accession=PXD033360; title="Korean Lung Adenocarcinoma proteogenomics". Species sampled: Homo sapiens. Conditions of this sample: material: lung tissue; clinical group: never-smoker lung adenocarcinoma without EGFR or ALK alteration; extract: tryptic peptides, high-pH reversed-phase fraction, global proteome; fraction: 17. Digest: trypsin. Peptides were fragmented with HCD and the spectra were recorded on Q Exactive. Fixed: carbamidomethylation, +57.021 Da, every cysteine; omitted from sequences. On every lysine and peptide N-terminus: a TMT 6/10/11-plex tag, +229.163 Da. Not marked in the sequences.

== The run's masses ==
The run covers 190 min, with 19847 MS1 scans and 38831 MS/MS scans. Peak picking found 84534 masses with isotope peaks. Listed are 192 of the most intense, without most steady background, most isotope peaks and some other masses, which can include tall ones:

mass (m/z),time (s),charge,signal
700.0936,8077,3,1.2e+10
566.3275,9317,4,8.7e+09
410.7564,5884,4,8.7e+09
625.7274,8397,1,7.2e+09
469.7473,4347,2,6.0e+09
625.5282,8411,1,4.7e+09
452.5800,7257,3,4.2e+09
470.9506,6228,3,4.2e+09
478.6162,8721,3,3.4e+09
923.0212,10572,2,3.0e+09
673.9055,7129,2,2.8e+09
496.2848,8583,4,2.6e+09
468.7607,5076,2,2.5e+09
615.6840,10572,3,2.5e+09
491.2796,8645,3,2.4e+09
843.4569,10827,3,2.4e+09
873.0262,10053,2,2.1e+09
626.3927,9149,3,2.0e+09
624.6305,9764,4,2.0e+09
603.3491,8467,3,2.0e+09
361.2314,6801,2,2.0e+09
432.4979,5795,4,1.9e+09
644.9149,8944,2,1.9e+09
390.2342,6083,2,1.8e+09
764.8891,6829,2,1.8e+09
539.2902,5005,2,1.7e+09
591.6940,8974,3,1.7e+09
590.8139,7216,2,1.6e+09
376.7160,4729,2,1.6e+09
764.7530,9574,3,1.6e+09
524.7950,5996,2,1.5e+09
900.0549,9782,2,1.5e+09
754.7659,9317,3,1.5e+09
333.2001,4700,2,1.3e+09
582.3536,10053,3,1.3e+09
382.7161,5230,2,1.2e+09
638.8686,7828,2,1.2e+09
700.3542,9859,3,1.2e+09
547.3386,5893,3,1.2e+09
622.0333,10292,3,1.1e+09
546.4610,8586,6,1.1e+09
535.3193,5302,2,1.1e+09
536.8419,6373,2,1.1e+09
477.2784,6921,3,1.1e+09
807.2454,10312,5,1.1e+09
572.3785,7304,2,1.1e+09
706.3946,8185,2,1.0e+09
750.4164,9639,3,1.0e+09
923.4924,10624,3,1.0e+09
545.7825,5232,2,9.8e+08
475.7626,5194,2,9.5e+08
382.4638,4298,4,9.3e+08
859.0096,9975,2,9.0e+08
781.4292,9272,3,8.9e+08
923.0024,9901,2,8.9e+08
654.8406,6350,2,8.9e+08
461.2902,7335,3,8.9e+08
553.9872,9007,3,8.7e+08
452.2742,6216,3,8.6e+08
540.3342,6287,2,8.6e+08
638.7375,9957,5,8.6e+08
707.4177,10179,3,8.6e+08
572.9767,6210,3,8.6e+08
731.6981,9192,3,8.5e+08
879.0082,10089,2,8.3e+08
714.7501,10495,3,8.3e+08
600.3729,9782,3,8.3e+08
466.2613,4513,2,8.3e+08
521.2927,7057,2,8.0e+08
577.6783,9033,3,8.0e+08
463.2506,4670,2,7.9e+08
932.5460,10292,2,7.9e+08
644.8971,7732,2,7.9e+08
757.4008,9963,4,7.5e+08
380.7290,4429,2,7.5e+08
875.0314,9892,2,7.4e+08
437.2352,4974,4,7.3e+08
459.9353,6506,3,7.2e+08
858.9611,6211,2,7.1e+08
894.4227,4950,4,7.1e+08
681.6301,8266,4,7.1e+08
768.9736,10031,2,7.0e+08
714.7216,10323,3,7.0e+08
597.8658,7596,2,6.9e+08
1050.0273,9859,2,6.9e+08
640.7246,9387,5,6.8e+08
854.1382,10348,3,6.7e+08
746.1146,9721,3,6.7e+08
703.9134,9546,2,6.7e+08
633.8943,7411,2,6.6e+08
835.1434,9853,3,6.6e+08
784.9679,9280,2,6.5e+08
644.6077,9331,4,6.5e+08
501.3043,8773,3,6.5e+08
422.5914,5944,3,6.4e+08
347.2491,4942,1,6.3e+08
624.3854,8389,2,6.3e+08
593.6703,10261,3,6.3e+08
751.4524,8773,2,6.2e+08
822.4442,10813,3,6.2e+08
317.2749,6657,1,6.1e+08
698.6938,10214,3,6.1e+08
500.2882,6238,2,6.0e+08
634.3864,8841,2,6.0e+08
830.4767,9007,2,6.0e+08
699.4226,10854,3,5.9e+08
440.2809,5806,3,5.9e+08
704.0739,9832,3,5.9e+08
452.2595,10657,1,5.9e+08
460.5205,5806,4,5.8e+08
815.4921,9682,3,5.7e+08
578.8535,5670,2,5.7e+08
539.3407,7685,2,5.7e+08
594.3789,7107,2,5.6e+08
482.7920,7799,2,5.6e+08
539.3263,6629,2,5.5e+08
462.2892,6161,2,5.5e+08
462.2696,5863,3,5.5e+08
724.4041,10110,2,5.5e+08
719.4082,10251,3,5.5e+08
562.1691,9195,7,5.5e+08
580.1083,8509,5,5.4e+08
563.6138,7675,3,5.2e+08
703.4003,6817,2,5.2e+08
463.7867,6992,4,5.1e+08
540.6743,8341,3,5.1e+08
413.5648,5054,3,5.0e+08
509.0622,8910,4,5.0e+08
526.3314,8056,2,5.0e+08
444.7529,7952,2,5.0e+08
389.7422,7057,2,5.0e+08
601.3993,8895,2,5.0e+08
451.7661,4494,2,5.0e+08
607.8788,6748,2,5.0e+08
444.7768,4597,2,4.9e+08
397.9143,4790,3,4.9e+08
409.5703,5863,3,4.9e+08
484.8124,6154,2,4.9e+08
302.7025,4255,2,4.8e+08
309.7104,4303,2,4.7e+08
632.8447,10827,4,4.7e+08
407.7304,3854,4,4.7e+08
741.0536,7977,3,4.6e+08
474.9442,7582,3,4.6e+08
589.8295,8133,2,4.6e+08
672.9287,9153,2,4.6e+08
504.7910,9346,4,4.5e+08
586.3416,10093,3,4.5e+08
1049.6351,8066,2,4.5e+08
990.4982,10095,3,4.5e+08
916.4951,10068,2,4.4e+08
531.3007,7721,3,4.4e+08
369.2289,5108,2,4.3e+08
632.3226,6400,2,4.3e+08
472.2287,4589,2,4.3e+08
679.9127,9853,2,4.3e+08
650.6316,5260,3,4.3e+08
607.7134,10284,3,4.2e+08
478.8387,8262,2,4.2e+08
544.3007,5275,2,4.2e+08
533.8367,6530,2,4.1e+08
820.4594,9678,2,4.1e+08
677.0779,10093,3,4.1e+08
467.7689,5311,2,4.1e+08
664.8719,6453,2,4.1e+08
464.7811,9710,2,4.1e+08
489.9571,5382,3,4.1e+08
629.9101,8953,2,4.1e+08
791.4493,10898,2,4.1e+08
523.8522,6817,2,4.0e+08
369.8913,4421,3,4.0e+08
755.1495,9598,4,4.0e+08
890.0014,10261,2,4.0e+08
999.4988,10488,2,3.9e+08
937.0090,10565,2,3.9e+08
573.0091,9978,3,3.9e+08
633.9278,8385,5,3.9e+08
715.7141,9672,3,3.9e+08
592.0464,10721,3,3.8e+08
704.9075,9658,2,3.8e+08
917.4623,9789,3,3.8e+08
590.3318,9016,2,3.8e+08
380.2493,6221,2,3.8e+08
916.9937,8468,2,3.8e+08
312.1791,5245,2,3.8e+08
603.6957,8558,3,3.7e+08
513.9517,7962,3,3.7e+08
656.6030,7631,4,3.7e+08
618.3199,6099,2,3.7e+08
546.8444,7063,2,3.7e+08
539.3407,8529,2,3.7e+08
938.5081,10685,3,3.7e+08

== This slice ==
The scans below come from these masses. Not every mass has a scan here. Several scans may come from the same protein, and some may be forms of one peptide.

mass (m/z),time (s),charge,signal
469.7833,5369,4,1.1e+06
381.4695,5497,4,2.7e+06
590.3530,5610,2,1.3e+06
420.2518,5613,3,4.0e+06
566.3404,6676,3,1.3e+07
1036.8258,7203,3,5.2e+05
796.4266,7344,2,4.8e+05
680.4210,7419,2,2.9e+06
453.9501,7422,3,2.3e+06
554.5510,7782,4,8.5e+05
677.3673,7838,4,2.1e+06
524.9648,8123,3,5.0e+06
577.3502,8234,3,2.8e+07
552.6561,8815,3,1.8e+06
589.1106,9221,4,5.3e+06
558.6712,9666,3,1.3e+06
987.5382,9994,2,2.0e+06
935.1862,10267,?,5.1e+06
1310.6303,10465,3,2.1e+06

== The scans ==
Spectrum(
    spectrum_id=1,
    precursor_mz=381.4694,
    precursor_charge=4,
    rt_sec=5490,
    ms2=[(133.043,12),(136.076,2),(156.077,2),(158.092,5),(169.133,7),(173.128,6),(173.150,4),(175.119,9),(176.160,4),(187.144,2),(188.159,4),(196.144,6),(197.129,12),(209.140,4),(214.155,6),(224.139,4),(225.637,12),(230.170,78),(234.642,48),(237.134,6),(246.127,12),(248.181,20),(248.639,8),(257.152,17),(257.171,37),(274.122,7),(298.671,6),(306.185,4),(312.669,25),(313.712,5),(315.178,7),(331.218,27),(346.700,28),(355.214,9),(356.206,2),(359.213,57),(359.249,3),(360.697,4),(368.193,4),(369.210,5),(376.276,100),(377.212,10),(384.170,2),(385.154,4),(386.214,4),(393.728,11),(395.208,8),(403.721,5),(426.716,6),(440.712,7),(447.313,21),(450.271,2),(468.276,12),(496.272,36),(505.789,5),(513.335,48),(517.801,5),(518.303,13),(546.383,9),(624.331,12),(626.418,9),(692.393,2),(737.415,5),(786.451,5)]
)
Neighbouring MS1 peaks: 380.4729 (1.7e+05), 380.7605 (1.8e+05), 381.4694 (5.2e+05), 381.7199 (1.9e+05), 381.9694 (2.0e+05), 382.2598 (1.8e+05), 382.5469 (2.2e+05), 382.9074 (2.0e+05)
Peptide: EHQICIHK (0.99)
Annotated peaks: imm. C(cam) = 133.043 | y5^4 = 225.637 | cleaved tag = 230.170 | internal IC-CO = 246.127 | b2^2 = 248.639 | y2^2 = 257.171 | internal IC = 274.122 | b3^2 = 312.669 | y3^2 = 313.712 | a1 = 331.218 | b1 = 359.213 | y1-NH3 = 359.249 | b4-NH3^2 = 360.697 | b4^2 = 369.210 | y1 = 376.276 | p-NH3^4 = 377.212 | y4^2 = 393.728 | b5-NH3^2 = 440.712 | y5^2 = 450.271 | a2 = 468.276 | b2 = 496.272 | y6-NH3^2 = 505.789 | y2 = 513.335 | b3 = 624.331 | y3 = 626.418 | b4 = 737.415 | y4 = 786.451

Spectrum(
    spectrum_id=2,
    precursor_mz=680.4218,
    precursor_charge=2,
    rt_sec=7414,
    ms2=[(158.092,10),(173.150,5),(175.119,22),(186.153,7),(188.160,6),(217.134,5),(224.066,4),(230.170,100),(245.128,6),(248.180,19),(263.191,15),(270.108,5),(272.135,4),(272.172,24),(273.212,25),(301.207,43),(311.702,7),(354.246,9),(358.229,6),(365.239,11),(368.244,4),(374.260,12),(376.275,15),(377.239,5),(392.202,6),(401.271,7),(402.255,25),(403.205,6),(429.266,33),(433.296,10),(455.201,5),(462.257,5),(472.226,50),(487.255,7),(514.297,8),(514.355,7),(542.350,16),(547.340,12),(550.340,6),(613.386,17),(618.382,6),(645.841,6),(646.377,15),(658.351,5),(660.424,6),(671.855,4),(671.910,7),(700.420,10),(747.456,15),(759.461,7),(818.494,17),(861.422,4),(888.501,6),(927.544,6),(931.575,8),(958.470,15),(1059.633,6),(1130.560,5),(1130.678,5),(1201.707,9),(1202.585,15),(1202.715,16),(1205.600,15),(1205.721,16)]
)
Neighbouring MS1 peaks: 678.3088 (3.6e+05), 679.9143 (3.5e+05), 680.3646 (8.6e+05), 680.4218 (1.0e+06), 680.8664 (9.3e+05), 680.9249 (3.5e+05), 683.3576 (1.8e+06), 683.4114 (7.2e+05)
Peptide: AQLASLNGK (0.99)
Annotated peaks: cleaved tag = 230.170 | a1 = 273.212 | b1 = 301.207 | y1 = 376.275 | a2 = 401.271 | b2 = 429.266 | y2 = 433.296 | a3 = 514.355 | b3 = 542.350 | y3 = 547.340 | b4 = 613.386 | y4 = 660.424 | p-NH3^2 = 671.910 | b5 = 700.420 | y5 = 747.456 | y6 = 818.494 | b7 = 927.544 | y7 = 931.575 | y8 = 1059.633

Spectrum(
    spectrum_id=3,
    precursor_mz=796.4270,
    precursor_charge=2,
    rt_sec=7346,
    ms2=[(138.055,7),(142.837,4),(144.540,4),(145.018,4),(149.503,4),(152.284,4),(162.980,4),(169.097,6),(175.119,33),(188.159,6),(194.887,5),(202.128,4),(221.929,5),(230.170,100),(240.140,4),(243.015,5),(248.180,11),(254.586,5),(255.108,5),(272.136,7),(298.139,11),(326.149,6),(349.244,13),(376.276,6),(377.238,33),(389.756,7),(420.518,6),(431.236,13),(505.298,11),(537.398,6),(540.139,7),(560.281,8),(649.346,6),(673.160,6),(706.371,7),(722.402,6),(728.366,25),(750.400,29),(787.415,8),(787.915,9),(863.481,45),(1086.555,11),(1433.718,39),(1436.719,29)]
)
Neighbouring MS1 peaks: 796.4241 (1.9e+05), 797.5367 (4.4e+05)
Peptide: FQGSTLPAEAANR isolated at M+1 (0.99)
Annotated peaks: internal PA = 169.097 | y1 = 175.119 | cleaved tag = 230.170 | y2-NH3 = 272.136 | internal PAE = 298.139 | a1 = 349.244 | b1 = 377.238 | y4 = 431.236 | b2 = 505.298 | y5 = 560.281 | b4 = 649.346 | a5 = 722.402 | y7 = 728.366 | b5 = 750.400 | p-NH3^2 = 787.415 | p-NH3^2 13C = 787.915 | b6 = 863.481 | y11 = 1086.555

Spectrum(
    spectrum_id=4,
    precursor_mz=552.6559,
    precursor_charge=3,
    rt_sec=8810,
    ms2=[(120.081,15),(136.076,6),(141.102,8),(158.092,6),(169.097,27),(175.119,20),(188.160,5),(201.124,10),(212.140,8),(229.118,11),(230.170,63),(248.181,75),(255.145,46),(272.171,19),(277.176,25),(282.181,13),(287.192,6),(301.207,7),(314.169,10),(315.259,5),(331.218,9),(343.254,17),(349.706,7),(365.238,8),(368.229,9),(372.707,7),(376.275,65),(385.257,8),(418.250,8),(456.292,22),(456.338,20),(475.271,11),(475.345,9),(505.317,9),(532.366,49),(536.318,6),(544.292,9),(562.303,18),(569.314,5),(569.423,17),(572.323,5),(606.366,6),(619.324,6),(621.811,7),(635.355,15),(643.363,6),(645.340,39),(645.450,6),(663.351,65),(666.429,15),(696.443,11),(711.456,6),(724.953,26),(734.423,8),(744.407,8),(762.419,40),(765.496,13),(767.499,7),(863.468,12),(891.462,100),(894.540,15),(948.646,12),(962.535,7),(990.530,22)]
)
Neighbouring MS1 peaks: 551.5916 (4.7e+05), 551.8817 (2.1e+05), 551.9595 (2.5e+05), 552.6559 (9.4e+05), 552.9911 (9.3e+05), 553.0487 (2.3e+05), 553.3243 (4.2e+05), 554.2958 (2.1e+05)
Peptide: TSGSTVEVIPALPR (0.99)
Annotated peaks: internal PA-CO = 141.102 | y1-NH3 = 158.092 | internal PA = 169.097 | y1 = 175.119 | internal TV = 201.124 | internal VE = 229.118 | cleaved tag = 230.170 | y2-NH3 = 255.145 | y2 = 272.171 | y5^2 = 277.176 | internal IPA = 282.181 | b1 = 331.218 | y3-NH3 = 368.229 | y3 = 385.257 | b2 = 418.250 | y4 = 456.292 | b3 = 475.271 | y5-NH3 = 536.318 | b4-H2O = 544.292 | b4 = 562.303 | a5 = 635.355 | b5-H2O = 645.340 | b5 = 663.351 | y6 = 666.429 | a6 = 734.423 | b6-H2O = 744.407 | b6 = 762.419 | y7 = 765.496 | a7 = 863.468 | b7 = 891.462 | y8 = 894.540 | a8 = 962.535 | b8 = 990.530

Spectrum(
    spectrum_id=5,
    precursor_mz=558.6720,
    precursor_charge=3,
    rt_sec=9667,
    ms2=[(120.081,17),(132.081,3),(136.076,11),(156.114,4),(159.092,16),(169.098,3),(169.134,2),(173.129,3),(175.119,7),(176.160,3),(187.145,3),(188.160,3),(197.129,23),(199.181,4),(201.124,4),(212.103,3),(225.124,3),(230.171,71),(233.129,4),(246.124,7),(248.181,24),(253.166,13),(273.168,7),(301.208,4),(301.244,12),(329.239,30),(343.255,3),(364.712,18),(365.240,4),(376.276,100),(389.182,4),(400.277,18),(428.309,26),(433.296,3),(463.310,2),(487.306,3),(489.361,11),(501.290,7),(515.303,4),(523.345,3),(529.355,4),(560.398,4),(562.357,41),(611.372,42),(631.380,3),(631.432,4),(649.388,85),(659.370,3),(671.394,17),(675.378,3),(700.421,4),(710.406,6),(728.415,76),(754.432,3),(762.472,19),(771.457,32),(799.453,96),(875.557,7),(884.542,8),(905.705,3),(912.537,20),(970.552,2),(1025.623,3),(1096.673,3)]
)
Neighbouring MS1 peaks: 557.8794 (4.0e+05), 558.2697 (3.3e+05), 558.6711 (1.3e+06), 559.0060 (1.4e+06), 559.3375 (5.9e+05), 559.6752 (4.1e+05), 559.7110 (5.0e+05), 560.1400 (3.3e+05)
Peptide: VVENGALLSWK (0.99)
Annotated peaks: imm. W = 159.092 | internal LS-CO = 173.129 | internal LS = 201.124 | cleaved tag = 230.171 | y2-NH3^2 = 273.168 | a1 = 301.244 | b1 = 329.239 | y1 = 376.276 | b2 = 428.309 | a3 = 529.355 | y2 = 562.357 | y3-H2O = 631.380 | y3 = 649.388 | b4 = 671.394 | a5 = 700.421 | b5-H2O = 710.406 | b5 = 728.415 | y4 = 762.472 | a6 = 771.457 | b6 = 799.453 | y5 = 875.557 | a7 = 884.542 | b7 = 912.537 | b8 = 1025.623

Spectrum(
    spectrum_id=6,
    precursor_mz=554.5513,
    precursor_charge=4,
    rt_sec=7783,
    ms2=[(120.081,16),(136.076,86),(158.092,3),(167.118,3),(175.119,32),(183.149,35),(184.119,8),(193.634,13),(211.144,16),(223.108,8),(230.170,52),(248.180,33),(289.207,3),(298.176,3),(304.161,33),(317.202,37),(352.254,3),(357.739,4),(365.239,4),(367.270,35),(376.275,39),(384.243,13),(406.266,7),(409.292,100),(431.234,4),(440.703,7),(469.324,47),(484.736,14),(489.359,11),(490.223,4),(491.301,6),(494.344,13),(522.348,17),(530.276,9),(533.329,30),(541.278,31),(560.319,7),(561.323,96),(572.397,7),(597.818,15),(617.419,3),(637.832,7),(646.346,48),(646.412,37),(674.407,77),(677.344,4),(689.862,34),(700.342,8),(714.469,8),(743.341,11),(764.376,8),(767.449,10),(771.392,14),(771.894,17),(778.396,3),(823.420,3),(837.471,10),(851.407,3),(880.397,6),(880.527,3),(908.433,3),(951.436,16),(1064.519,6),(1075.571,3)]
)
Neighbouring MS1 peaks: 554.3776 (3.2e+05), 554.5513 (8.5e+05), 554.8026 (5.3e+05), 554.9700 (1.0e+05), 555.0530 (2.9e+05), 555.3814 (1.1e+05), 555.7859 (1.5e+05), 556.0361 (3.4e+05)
Peptide: SPFIYSPIIAHNRGEER (0.99)
Annotated peaks: imm. F = 120.081 | imm. Y = 136.076 | y1-NH3 = 158.092 | y1 = 175.119 | internal PI-CO = 183.149 | internal PI = 211.144 | cleaved tag = 230.170 | a1 = 289.207 | internal SPI = 298.176 | y2 = 304.161 | b1 = 317.202 | y11^3 = 431.234 | y7-NH3^2 = 440.703 | y8^2 = 484.736 | y4 = 490.223 | a3 = 533.329 | y9^2 = 541.278 | b3 = 561.323 | y10^2 = 597.818 | y11-NH3^2 = 637.832 | y11^2 = 646.346 | a4 = 646.412 | b4 = 674.407 | y12^2 = 689.862 | y6-NH3 = 743.341 | y13^2 = 771.392 | y13^2 13C = 771.894 | b5 = 837.471 | y7-NH3 = 880.397 | y8-NH3 = 951.436 | y9-NH3 = 1064.519

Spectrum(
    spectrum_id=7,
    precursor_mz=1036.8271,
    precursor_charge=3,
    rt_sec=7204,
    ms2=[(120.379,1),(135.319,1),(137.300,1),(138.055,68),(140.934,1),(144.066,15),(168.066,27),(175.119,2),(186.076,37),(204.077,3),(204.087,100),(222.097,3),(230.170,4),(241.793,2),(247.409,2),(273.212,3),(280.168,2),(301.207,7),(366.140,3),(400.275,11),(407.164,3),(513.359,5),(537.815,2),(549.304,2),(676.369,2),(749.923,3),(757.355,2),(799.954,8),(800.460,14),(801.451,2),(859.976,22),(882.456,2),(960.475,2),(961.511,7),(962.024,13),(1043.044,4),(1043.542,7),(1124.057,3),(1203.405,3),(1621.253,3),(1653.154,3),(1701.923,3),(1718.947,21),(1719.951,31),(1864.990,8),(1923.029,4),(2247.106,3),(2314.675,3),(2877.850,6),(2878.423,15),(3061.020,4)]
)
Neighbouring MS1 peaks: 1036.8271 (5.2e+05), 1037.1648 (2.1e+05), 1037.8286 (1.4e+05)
Peptide: none found

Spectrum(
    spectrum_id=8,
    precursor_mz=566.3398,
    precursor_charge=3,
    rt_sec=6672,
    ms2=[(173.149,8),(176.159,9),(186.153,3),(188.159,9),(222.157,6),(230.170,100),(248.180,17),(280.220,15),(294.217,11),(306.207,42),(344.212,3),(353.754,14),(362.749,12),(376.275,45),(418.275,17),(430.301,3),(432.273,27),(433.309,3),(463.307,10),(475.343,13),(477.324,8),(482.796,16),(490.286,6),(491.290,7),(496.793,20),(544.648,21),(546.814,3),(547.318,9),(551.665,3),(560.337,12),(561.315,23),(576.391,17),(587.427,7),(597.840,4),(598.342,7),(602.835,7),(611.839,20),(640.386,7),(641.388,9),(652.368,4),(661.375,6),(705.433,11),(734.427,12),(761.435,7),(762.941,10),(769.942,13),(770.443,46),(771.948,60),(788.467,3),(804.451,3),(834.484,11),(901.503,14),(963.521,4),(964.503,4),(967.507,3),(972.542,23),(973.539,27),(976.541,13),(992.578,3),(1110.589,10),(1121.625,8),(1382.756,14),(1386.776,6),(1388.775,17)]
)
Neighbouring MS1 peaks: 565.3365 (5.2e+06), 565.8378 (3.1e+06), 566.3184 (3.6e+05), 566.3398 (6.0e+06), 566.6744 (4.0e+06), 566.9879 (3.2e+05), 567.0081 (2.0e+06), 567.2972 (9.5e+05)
Peptide: KFEEETVK (0.99)
Annotated peaks: cleaved tag = 230.170 | b1^2 = 294.217 | y4-H2O^2 = 344.212 | y1 = 376.275 | b3^2 = 432.273 | y2 = 475.343 | b4^2 = 496.793 | p-H2O^3 = 560.337 | b5^2 = 561.315 | y3 = 576.391 | b1 = 587.427 | b6-H2O^2 = 602.835 | b6^2 = 611.839 | b7-H2O^2 = 652.368 | b7^2 = 661.375 | y4 = 705.433 | y5 = 834.484 | y6 = 963.521 | b4 = 992.578 | y7 = 1110.589 | b5 = 1121.625

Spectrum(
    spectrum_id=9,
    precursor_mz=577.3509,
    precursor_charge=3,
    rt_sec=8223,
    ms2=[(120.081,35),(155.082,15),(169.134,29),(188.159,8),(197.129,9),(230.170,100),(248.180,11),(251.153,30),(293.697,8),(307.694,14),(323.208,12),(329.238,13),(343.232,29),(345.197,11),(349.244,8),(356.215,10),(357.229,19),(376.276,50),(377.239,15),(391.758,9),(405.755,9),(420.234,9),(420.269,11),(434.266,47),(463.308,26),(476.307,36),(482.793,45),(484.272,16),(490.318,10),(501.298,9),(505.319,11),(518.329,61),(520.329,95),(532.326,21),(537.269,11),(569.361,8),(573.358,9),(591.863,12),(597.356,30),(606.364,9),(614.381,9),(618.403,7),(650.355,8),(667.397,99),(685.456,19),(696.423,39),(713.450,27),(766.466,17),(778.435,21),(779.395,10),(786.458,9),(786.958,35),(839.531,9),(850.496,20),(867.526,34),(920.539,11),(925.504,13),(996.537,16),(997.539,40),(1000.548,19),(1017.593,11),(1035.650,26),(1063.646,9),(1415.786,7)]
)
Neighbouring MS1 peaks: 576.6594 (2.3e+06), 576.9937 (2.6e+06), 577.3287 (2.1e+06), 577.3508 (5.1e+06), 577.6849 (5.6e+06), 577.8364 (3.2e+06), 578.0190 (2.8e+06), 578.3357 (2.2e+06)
Peptide: DRLVPGPVFGSK (0.99)
Annotated peaks: imm. F = 120.081 | internal PG = 155.082 | internal VP-CO = 169.134 | internal VP = 197.129 | cleaved tag = 230.170 | b2^2 = 251.153 | b3^2 = 307.694 | b1 = 345.197 | b4^2 = 357.229 | y1 = 376.276 | b5^2 = 405.755 | b6^2 = 434.266 | y2 = 463.308 | b7^2 = 482.793 | b2-NH3 = 484.272 | b2 = 501.298 | y3 = 520.329 | b8^2 = 532.326 | b3-NH3 = 597.356 | b3 = 614.381 | y4 = 667.397 | a4 = 685.456 | b4-NH3 = 696.423 | b4 = 713.450 | y5 = 766.466 | a6 = 839.531 | b6-NH3 = 850.496 | b6 = 867.526 | y7 = 920.539 | y8 = 1017.593 | a8 = 1035.650 | b8 = 1063.646

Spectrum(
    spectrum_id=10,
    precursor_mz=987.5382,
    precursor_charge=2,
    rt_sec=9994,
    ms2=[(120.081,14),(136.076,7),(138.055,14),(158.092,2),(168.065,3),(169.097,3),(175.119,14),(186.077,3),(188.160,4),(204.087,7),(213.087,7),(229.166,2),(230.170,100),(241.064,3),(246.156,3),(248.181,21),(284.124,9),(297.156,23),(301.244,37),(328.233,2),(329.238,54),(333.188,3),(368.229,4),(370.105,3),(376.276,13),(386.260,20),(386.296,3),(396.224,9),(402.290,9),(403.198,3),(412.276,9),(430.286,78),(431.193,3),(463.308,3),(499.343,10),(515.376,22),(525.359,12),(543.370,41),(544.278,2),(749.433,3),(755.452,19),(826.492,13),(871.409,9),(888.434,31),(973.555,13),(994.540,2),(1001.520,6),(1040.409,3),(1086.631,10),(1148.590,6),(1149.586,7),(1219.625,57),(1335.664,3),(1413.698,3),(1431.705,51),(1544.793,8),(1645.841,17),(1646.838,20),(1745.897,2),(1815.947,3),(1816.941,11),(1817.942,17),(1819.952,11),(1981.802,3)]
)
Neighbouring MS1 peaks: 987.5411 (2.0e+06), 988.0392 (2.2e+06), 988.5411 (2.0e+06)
Peptide: VTLPDAFLPAQVCSAR (0.99)
Annotated peaks: imm. F = 120.081 | y1-NH3 = 158.092 | internal PA = 169.097 | y1 = 175.119 | internal PD = 213.087 | cleaved tag = 230.170 | y2 = 246.156 | internal PDA = 284.124 | internal PAQ = 297.156 | a1 = 301.244 | b1 = 329.238 | y3 = 333.188 | internal PAQV = 396.224 | a2 = 402.290 | b2-H2O = 412.276 | b2 = 430.286 | internal PDAF = 431.193 | a3 = 515.376 | b3-H2O = 525.359 | b3 = 543.370 | internal PDAFL = 544.278 | b5 = 755.452 | b6 = 826.492 | y8-NH3 = 871.409 | y8 = 888.434 | b7 = 973.555 | y9 = 1001.520 | b8 = 1086.631 | y10 = 1148.590 | y10 13C = 1149.586 | y11 = 1219.625 | y13-H2O = 1413.698 | y13 = 1431.705 | y14 = 1544.793 | y15 = 1645.841 | y15 13C = 1646.838

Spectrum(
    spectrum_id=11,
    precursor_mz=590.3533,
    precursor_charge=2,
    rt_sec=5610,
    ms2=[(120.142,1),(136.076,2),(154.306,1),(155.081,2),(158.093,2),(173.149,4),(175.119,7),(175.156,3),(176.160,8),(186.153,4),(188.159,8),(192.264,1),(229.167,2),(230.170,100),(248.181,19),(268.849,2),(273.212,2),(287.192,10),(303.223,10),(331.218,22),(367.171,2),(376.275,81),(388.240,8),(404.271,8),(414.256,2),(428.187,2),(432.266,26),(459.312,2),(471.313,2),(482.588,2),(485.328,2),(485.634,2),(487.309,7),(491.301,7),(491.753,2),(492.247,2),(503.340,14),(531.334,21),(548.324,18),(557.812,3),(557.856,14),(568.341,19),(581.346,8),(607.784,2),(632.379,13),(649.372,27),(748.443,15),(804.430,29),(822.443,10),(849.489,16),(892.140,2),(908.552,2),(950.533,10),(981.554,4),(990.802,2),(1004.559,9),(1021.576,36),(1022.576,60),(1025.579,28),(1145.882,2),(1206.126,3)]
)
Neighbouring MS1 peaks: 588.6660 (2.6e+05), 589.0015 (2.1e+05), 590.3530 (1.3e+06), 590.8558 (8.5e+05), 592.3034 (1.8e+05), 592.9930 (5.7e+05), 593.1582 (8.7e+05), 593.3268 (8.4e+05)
Peptide: TTVTGDK (0.99)
Annotated peaks: cleaved tag = 230.170 | a1 = 303.223 | b1 = 331.218 | y1 = 376.275 | a2 = 404.271 | b2-H2O = 414.256 | b2 = 432.266 | y2 = 491.301 | a3 = 503.340 | b3 = 531.334 | y3 = 548.324 | p-H2O^2 = 581.346 | b4 = 632.379 | y4 = 649.372 | y5 = 748.443 | b6 = 804.430 | y6 = 849.489

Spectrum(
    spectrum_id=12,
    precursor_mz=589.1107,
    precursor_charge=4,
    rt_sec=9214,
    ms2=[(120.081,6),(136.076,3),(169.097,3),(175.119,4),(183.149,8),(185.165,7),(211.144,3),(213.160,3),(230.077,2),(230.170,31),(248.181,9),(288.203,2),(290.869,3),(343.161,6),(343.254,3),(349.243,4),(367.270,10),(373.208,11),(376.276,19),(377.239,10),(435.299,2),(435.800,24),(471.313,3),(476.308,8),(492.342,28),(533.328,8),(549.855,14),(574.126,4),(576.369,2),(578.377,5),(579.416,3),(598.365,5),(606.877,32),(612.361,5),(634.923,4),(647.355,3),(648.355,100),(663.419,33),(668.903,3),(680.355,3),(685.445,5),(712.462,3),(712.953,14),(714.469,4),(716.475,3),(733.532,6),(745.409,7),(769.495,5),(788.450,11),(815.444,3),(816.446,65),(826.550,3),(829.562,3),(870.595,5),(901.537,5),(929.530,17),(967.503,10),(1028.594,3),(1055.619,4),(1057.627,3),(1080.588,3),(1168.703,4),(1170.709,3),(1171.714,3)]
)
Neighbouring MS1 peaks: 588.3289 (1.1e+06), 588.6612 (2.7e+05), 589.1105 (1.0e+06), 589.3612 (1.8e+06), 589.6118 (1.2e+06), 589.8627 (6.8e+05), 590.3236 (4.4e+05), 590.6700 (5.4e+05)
Peptide: FVGDPALVLNDIHKK (0.99)
Annotated peaks: imm. F = 120.081 | internal PA = 169.097 | internal LV-CO = 185.165 | internal LV = 213.160 | internal ND = 230.077 | cleaved tag = 230.170 | y3^3 = 290.869 | internal LND = 343.161 | a1 = 349.243 | y2^2 = 367.270 | y1 = 376.276 | b1 = 377.239 | y3^2 = 435.800 | b2 = 476.308 | y4^2 = 492.342 | b3 = 533.328 | y5^2 = 549.855 | y6-NH3^2 = 598.365 | y6^2 = 606.877 | b4 = 648.355 | y7^2 = 663.419 | y8^2 = 712.953 | y2 = 733.532 | b5 = 745.409 | y9^2 = 769.495 | a6 = 788.450 | b6 = 816.446 | y3 = 870.595 | a7 = 901.537 | b7 = 929.530 | b8 = 1028.594

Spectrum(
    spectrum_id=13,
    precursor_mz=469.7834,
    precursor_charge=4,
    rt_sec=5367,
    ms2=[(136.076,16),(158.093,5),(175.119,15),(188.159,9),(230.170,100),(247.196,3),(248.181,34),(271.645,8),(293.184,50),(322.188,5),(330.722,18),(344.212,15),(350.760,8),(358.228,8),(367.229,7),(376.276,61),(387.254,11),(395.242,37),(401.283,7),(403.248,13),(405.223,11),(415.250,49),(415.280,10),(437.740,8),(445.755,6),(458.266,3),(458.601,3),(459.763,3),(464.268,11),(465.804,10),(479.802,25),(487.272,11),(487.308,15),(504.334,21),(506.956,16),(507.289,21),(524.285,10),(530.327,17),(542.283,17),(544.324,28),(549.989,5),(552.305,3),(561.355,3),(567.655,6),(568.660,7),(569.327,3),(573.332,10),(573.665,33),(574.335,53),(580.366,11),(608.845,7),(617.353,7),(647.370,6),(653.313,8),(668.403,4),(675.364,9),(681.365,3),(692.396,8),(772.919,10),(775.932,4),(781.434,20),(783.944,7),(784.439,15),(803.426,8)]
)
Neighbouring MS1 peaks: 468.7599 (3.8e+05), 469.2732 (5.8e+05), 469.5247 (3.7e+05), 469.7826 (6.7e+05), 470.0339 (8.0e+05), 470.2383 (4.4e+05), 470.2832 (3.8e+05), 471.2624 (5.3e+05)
Peptide: LKEEEERQK (0.98)
Annotated peaks: cleaved tag = 230.170 | y3^2 = 330.722 | b2^2 = 350.760 | y1 = 376.276 | y4^2 = 395.242 | b3^2 = 415.280 | b7^3 = 458.266 | b7^3 13C = 458.601 | y5^2 = 459.763 | b4^2 = 479.802 | y2-NH3 = 487.308 | y2 = 504.334 | y6^2 = 524.285 | b5^2 = 544.324 | b6^2 = 608.845

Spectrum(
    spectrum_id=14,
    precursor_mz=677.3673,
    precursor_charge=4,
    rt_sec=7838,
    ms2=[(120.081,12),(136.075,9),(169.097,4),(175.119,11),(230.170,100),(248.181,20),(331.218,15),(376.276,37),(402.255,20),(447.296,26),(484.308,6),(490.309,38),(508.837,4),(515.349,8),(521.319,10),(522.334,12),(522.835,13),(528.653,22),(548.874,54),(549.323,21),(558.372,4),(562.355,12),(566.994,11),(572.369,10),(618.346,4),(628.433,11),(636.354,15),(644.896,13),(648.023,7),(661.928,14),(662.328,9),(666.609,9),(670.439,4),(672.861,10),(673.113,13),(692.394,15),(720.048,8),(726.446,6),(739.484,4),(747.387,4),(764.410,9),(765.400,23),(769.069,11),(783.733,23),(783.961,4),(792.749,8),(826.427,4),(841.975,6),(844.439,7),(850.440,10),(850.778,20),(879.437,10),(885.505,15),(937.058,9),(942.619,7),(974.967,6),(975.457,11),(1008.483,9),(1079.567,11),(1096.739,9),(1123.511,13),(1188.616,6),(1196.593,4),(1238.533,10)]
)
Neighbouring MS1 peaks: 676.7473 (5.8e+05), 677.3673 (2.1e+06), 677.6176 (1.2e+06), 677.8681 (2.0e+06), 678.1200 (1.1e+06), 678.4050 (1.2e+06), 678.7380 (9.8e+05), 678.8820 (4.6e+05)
Peptide: TAFSENEDDESRPAVALIRK (0.99)
Annotated peaks: imm. F = 120.081 | internal PA = 169.097 | cleaved tag = 230.170 | b1 = 331.218 | y1 = 376.276 | b2 = 402.255 | y10^3 = 447.296 | y11^3 = 490.309 | y2-NH3 = 515.349 | y12^3 = 528.653 | y8^2 = 548.874 | b3 = 549.323 | y13^3 = 566.994 | b4-H2O = 618.346 | y3-NH3 = 628.433 | b4 = 636.354 | y15^3 = 648.023 | y10-NH3^2 = 661.928 | y10^2 = 670.439 | p-H2O^4 = 672.861 | p-NH3^4 = 673.113 | y17^3 = 720.048 | y11-NH3^2 = 726.446 | b5-H2O = 747.387 | b5 = 765.400 | y18^3 = 769.069 | y12-NH3^2 = 783.961 | y19^3 = 792.749 | b6 = 879.437 | b7 = 1008.483 | y17^2 = 1079.567 | y8 = 1096.739 | b8 = 1123.511 | y19^2 = 1188.616 | b9 = 1238.533

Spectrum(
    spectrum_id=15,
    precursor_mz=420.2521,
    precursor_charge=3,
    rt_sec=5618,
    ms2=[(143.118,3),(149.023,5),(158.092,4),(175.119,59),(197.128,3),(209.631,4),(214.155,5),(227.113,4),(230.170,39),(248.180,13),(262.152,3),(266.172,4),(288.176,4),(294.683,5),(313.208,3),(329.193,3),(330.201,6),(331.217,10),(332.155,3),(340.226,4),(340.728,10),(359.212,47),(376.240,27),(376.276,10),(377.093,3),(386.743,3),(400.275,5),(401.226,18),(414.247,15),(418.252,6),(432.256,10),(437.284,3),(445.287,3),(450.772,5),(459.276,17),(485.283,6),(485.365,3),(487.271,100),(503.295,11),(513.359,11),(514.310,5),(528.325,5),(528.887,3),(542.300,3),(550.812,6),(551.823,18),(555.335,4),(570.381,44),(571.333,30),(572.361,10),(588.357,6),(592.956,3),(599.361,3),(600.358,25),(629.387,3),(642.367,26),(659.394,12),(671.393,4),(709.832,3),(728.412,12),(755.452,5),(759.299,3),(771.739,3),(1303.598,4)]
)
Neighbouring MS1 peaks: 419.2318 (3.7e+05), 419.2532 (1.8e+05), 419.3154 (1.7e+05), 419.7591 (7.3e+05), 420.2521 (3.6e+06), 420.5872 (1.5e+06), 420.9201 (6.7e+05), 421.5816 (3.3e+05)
Peptide: EQIAGLSRR (0.99)
Annotated peaks: y1-NH3 = 158.092 | y1 = 175.119 | y3^2 = 209.631 | cleaved tag = 230.170 | y4^2 = 266.172 | y5^2 = 294.683 | y2-H2O = 313.208 | y6^2 = 330.201 | y2 = 331.217 | b1 = 359.212 | y7^2 = 386.743 | y3-NH3 = 401.226 | p-H2O^3 = 414.247 | y3 = 418.252 | y8^2 = 450.772 | a2 = 459.276 | b2 = 487.271 | y4-NH3 = 514.310 | y5-NH3 = 571.333 | a3 = 572.361 | y5 = 588.357 | b3 = 600.358 | y6-NH3 = 642.367 | y6 = 659.394 | b4 = 671.393 | b5 = 728.412 | y7-NH3 = 755.452

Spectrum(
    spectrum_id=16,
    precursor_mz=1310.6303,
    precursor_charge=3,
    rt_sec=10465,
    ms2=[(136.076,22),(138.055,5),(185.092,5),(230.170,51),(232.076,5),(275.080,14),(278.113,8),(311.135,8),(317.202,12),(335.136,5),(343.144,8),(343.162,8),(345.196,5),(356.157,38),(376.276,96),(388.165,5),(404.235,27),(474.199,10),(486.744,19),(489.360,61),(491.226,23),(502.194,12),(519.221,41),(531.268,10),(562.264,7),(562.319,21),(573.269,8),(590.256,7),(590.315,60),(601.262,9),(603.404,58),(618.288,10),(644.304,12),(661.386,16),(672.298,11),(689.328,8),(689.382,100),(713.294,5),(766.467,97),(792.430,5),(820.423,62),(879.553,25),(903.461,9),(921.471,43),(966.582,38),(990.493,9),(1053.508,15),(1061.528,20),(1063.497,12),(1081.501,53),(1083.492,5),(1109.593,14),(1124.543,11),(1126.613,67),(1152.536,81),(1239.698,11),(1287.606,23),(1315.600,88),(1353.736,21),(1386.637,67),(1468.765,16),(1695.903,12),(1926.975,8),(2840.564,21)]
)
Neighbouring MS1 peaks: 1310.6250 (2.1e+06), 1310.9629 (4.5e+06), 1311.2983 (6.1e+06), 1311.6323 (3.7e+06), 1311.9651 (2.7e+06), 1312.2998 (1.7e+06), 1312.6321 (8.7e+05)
Peptide: SSWVMTCAYAPSGNYVACGGLDNICSIYNLK (0.99)
Annotated peaks: imm. Y = 136.076 | internal PS = 185.092 | cleaved tag = 230.170 | internal CA = 232.076 | internal CGG = 275.080 | internal NY = 278.113 | b1 = 317.202 | internal GNY = 335.136 | internal LDN = 343.162 | internal PSGN = 356.157 | y1 = 376.276 | internal NIC = 388.165 | b2 = 404.235 | y2 = 489.360 | internal PSGNY = 519.221 | a3 = 562.319 | b3 = 590.315 | y3 = 603.404 | internal PSGNYV = 618.288 | a4 = 661.386 | b4 = 689.382 | y4 = 766.467 | a5 = 792.430 | b5 = 820.423 | y5 = 879.553 | b6-H2O = 903.461 | b6 = 921.471 | y6 = 966.582 | a7 = 1053.508 | b7-H2O = 1063.497 | b7 = 1081.501 | y7-NH3 = 1109.593 | a8 = 1124.543 | y7 = 1126.613 | b8 = 1152.536 | y8 = 1239.698 | a9 = 1287.606 | b9 = 1315.600 | y9 = 1353.736 | b10 = 1386.637 | y10 = 1468.765 | y13 = 1695.903 | y15 = 1926.975

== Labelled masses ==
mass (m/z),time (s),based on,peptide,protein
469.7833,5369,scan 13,LKEEEERQK,EIF5B
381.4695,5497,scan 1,EHQICIHK,ATG9A
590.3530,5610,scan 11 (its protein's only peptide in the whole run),TTVTGDK,CEACAM1 (rests on one peptide)
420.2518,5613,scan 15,EQIAGLSRR,DAG1
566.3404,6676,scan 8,KFEEETVK,EIF5B
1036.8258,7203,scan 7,no label,-
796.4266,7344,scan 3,FQGSTLPAEAANR isolated at M+1,TRAPPC9
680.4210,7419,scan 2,AQLASLNGK,DCK
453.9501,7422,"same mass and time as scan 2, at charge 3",AQLASLNGK,DCK
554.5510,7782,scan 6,SPFIYSPIIAHNRGEER,TRAPPC9
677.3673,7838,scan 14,TAFSENEDDESRPAVALIRK,HECTD1
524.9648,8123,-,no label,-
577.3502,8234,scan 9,DRLVPGPVFGSK,LMAN2
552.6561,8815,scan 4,TSGSTVEVIPALPR,TRAPPC9
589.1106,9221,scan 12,FVGDPALVLNDIHKK,DAG1
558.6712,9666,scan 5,VVENGALLSWK,DAG1
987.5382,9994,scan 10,VTLPDAFLPAQVCSAR,ATG9A
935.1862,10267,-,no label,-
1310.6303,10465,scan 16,SSWVMTCAYAPSGNYVACGGLDNICSIYNLK,GNB4 (or a close relative)

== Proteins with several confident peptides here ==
- Scans 1 and 10: 2 peptides of Autophagy-related protein 9A (ATG9A, Q7Z3C6). These scans cover residues 110-125 and 193-200 of its 839 residues.
- Scans 3, 4 and 6: 3 peptides of Trafficking protein particle complex subunit 9 (TRAPPC9, Q96Q05). These scans cover residues 271-283, 569-585 and 683-696 of its 1148 residues.
- Scans 5, 12 and 15: 3 peptides of Dystroglycan 1 (DAG1, Q14118). These scans cover residues 251-261, 612-626 and 672-680 of its 895 residues.
- Scans 8 and 13: 2 peptides of Eukaryotic translation initiation factor 5B (EIF5B, O60841). These scans cover residues 275-282 and 351-359 of its 1220 residues.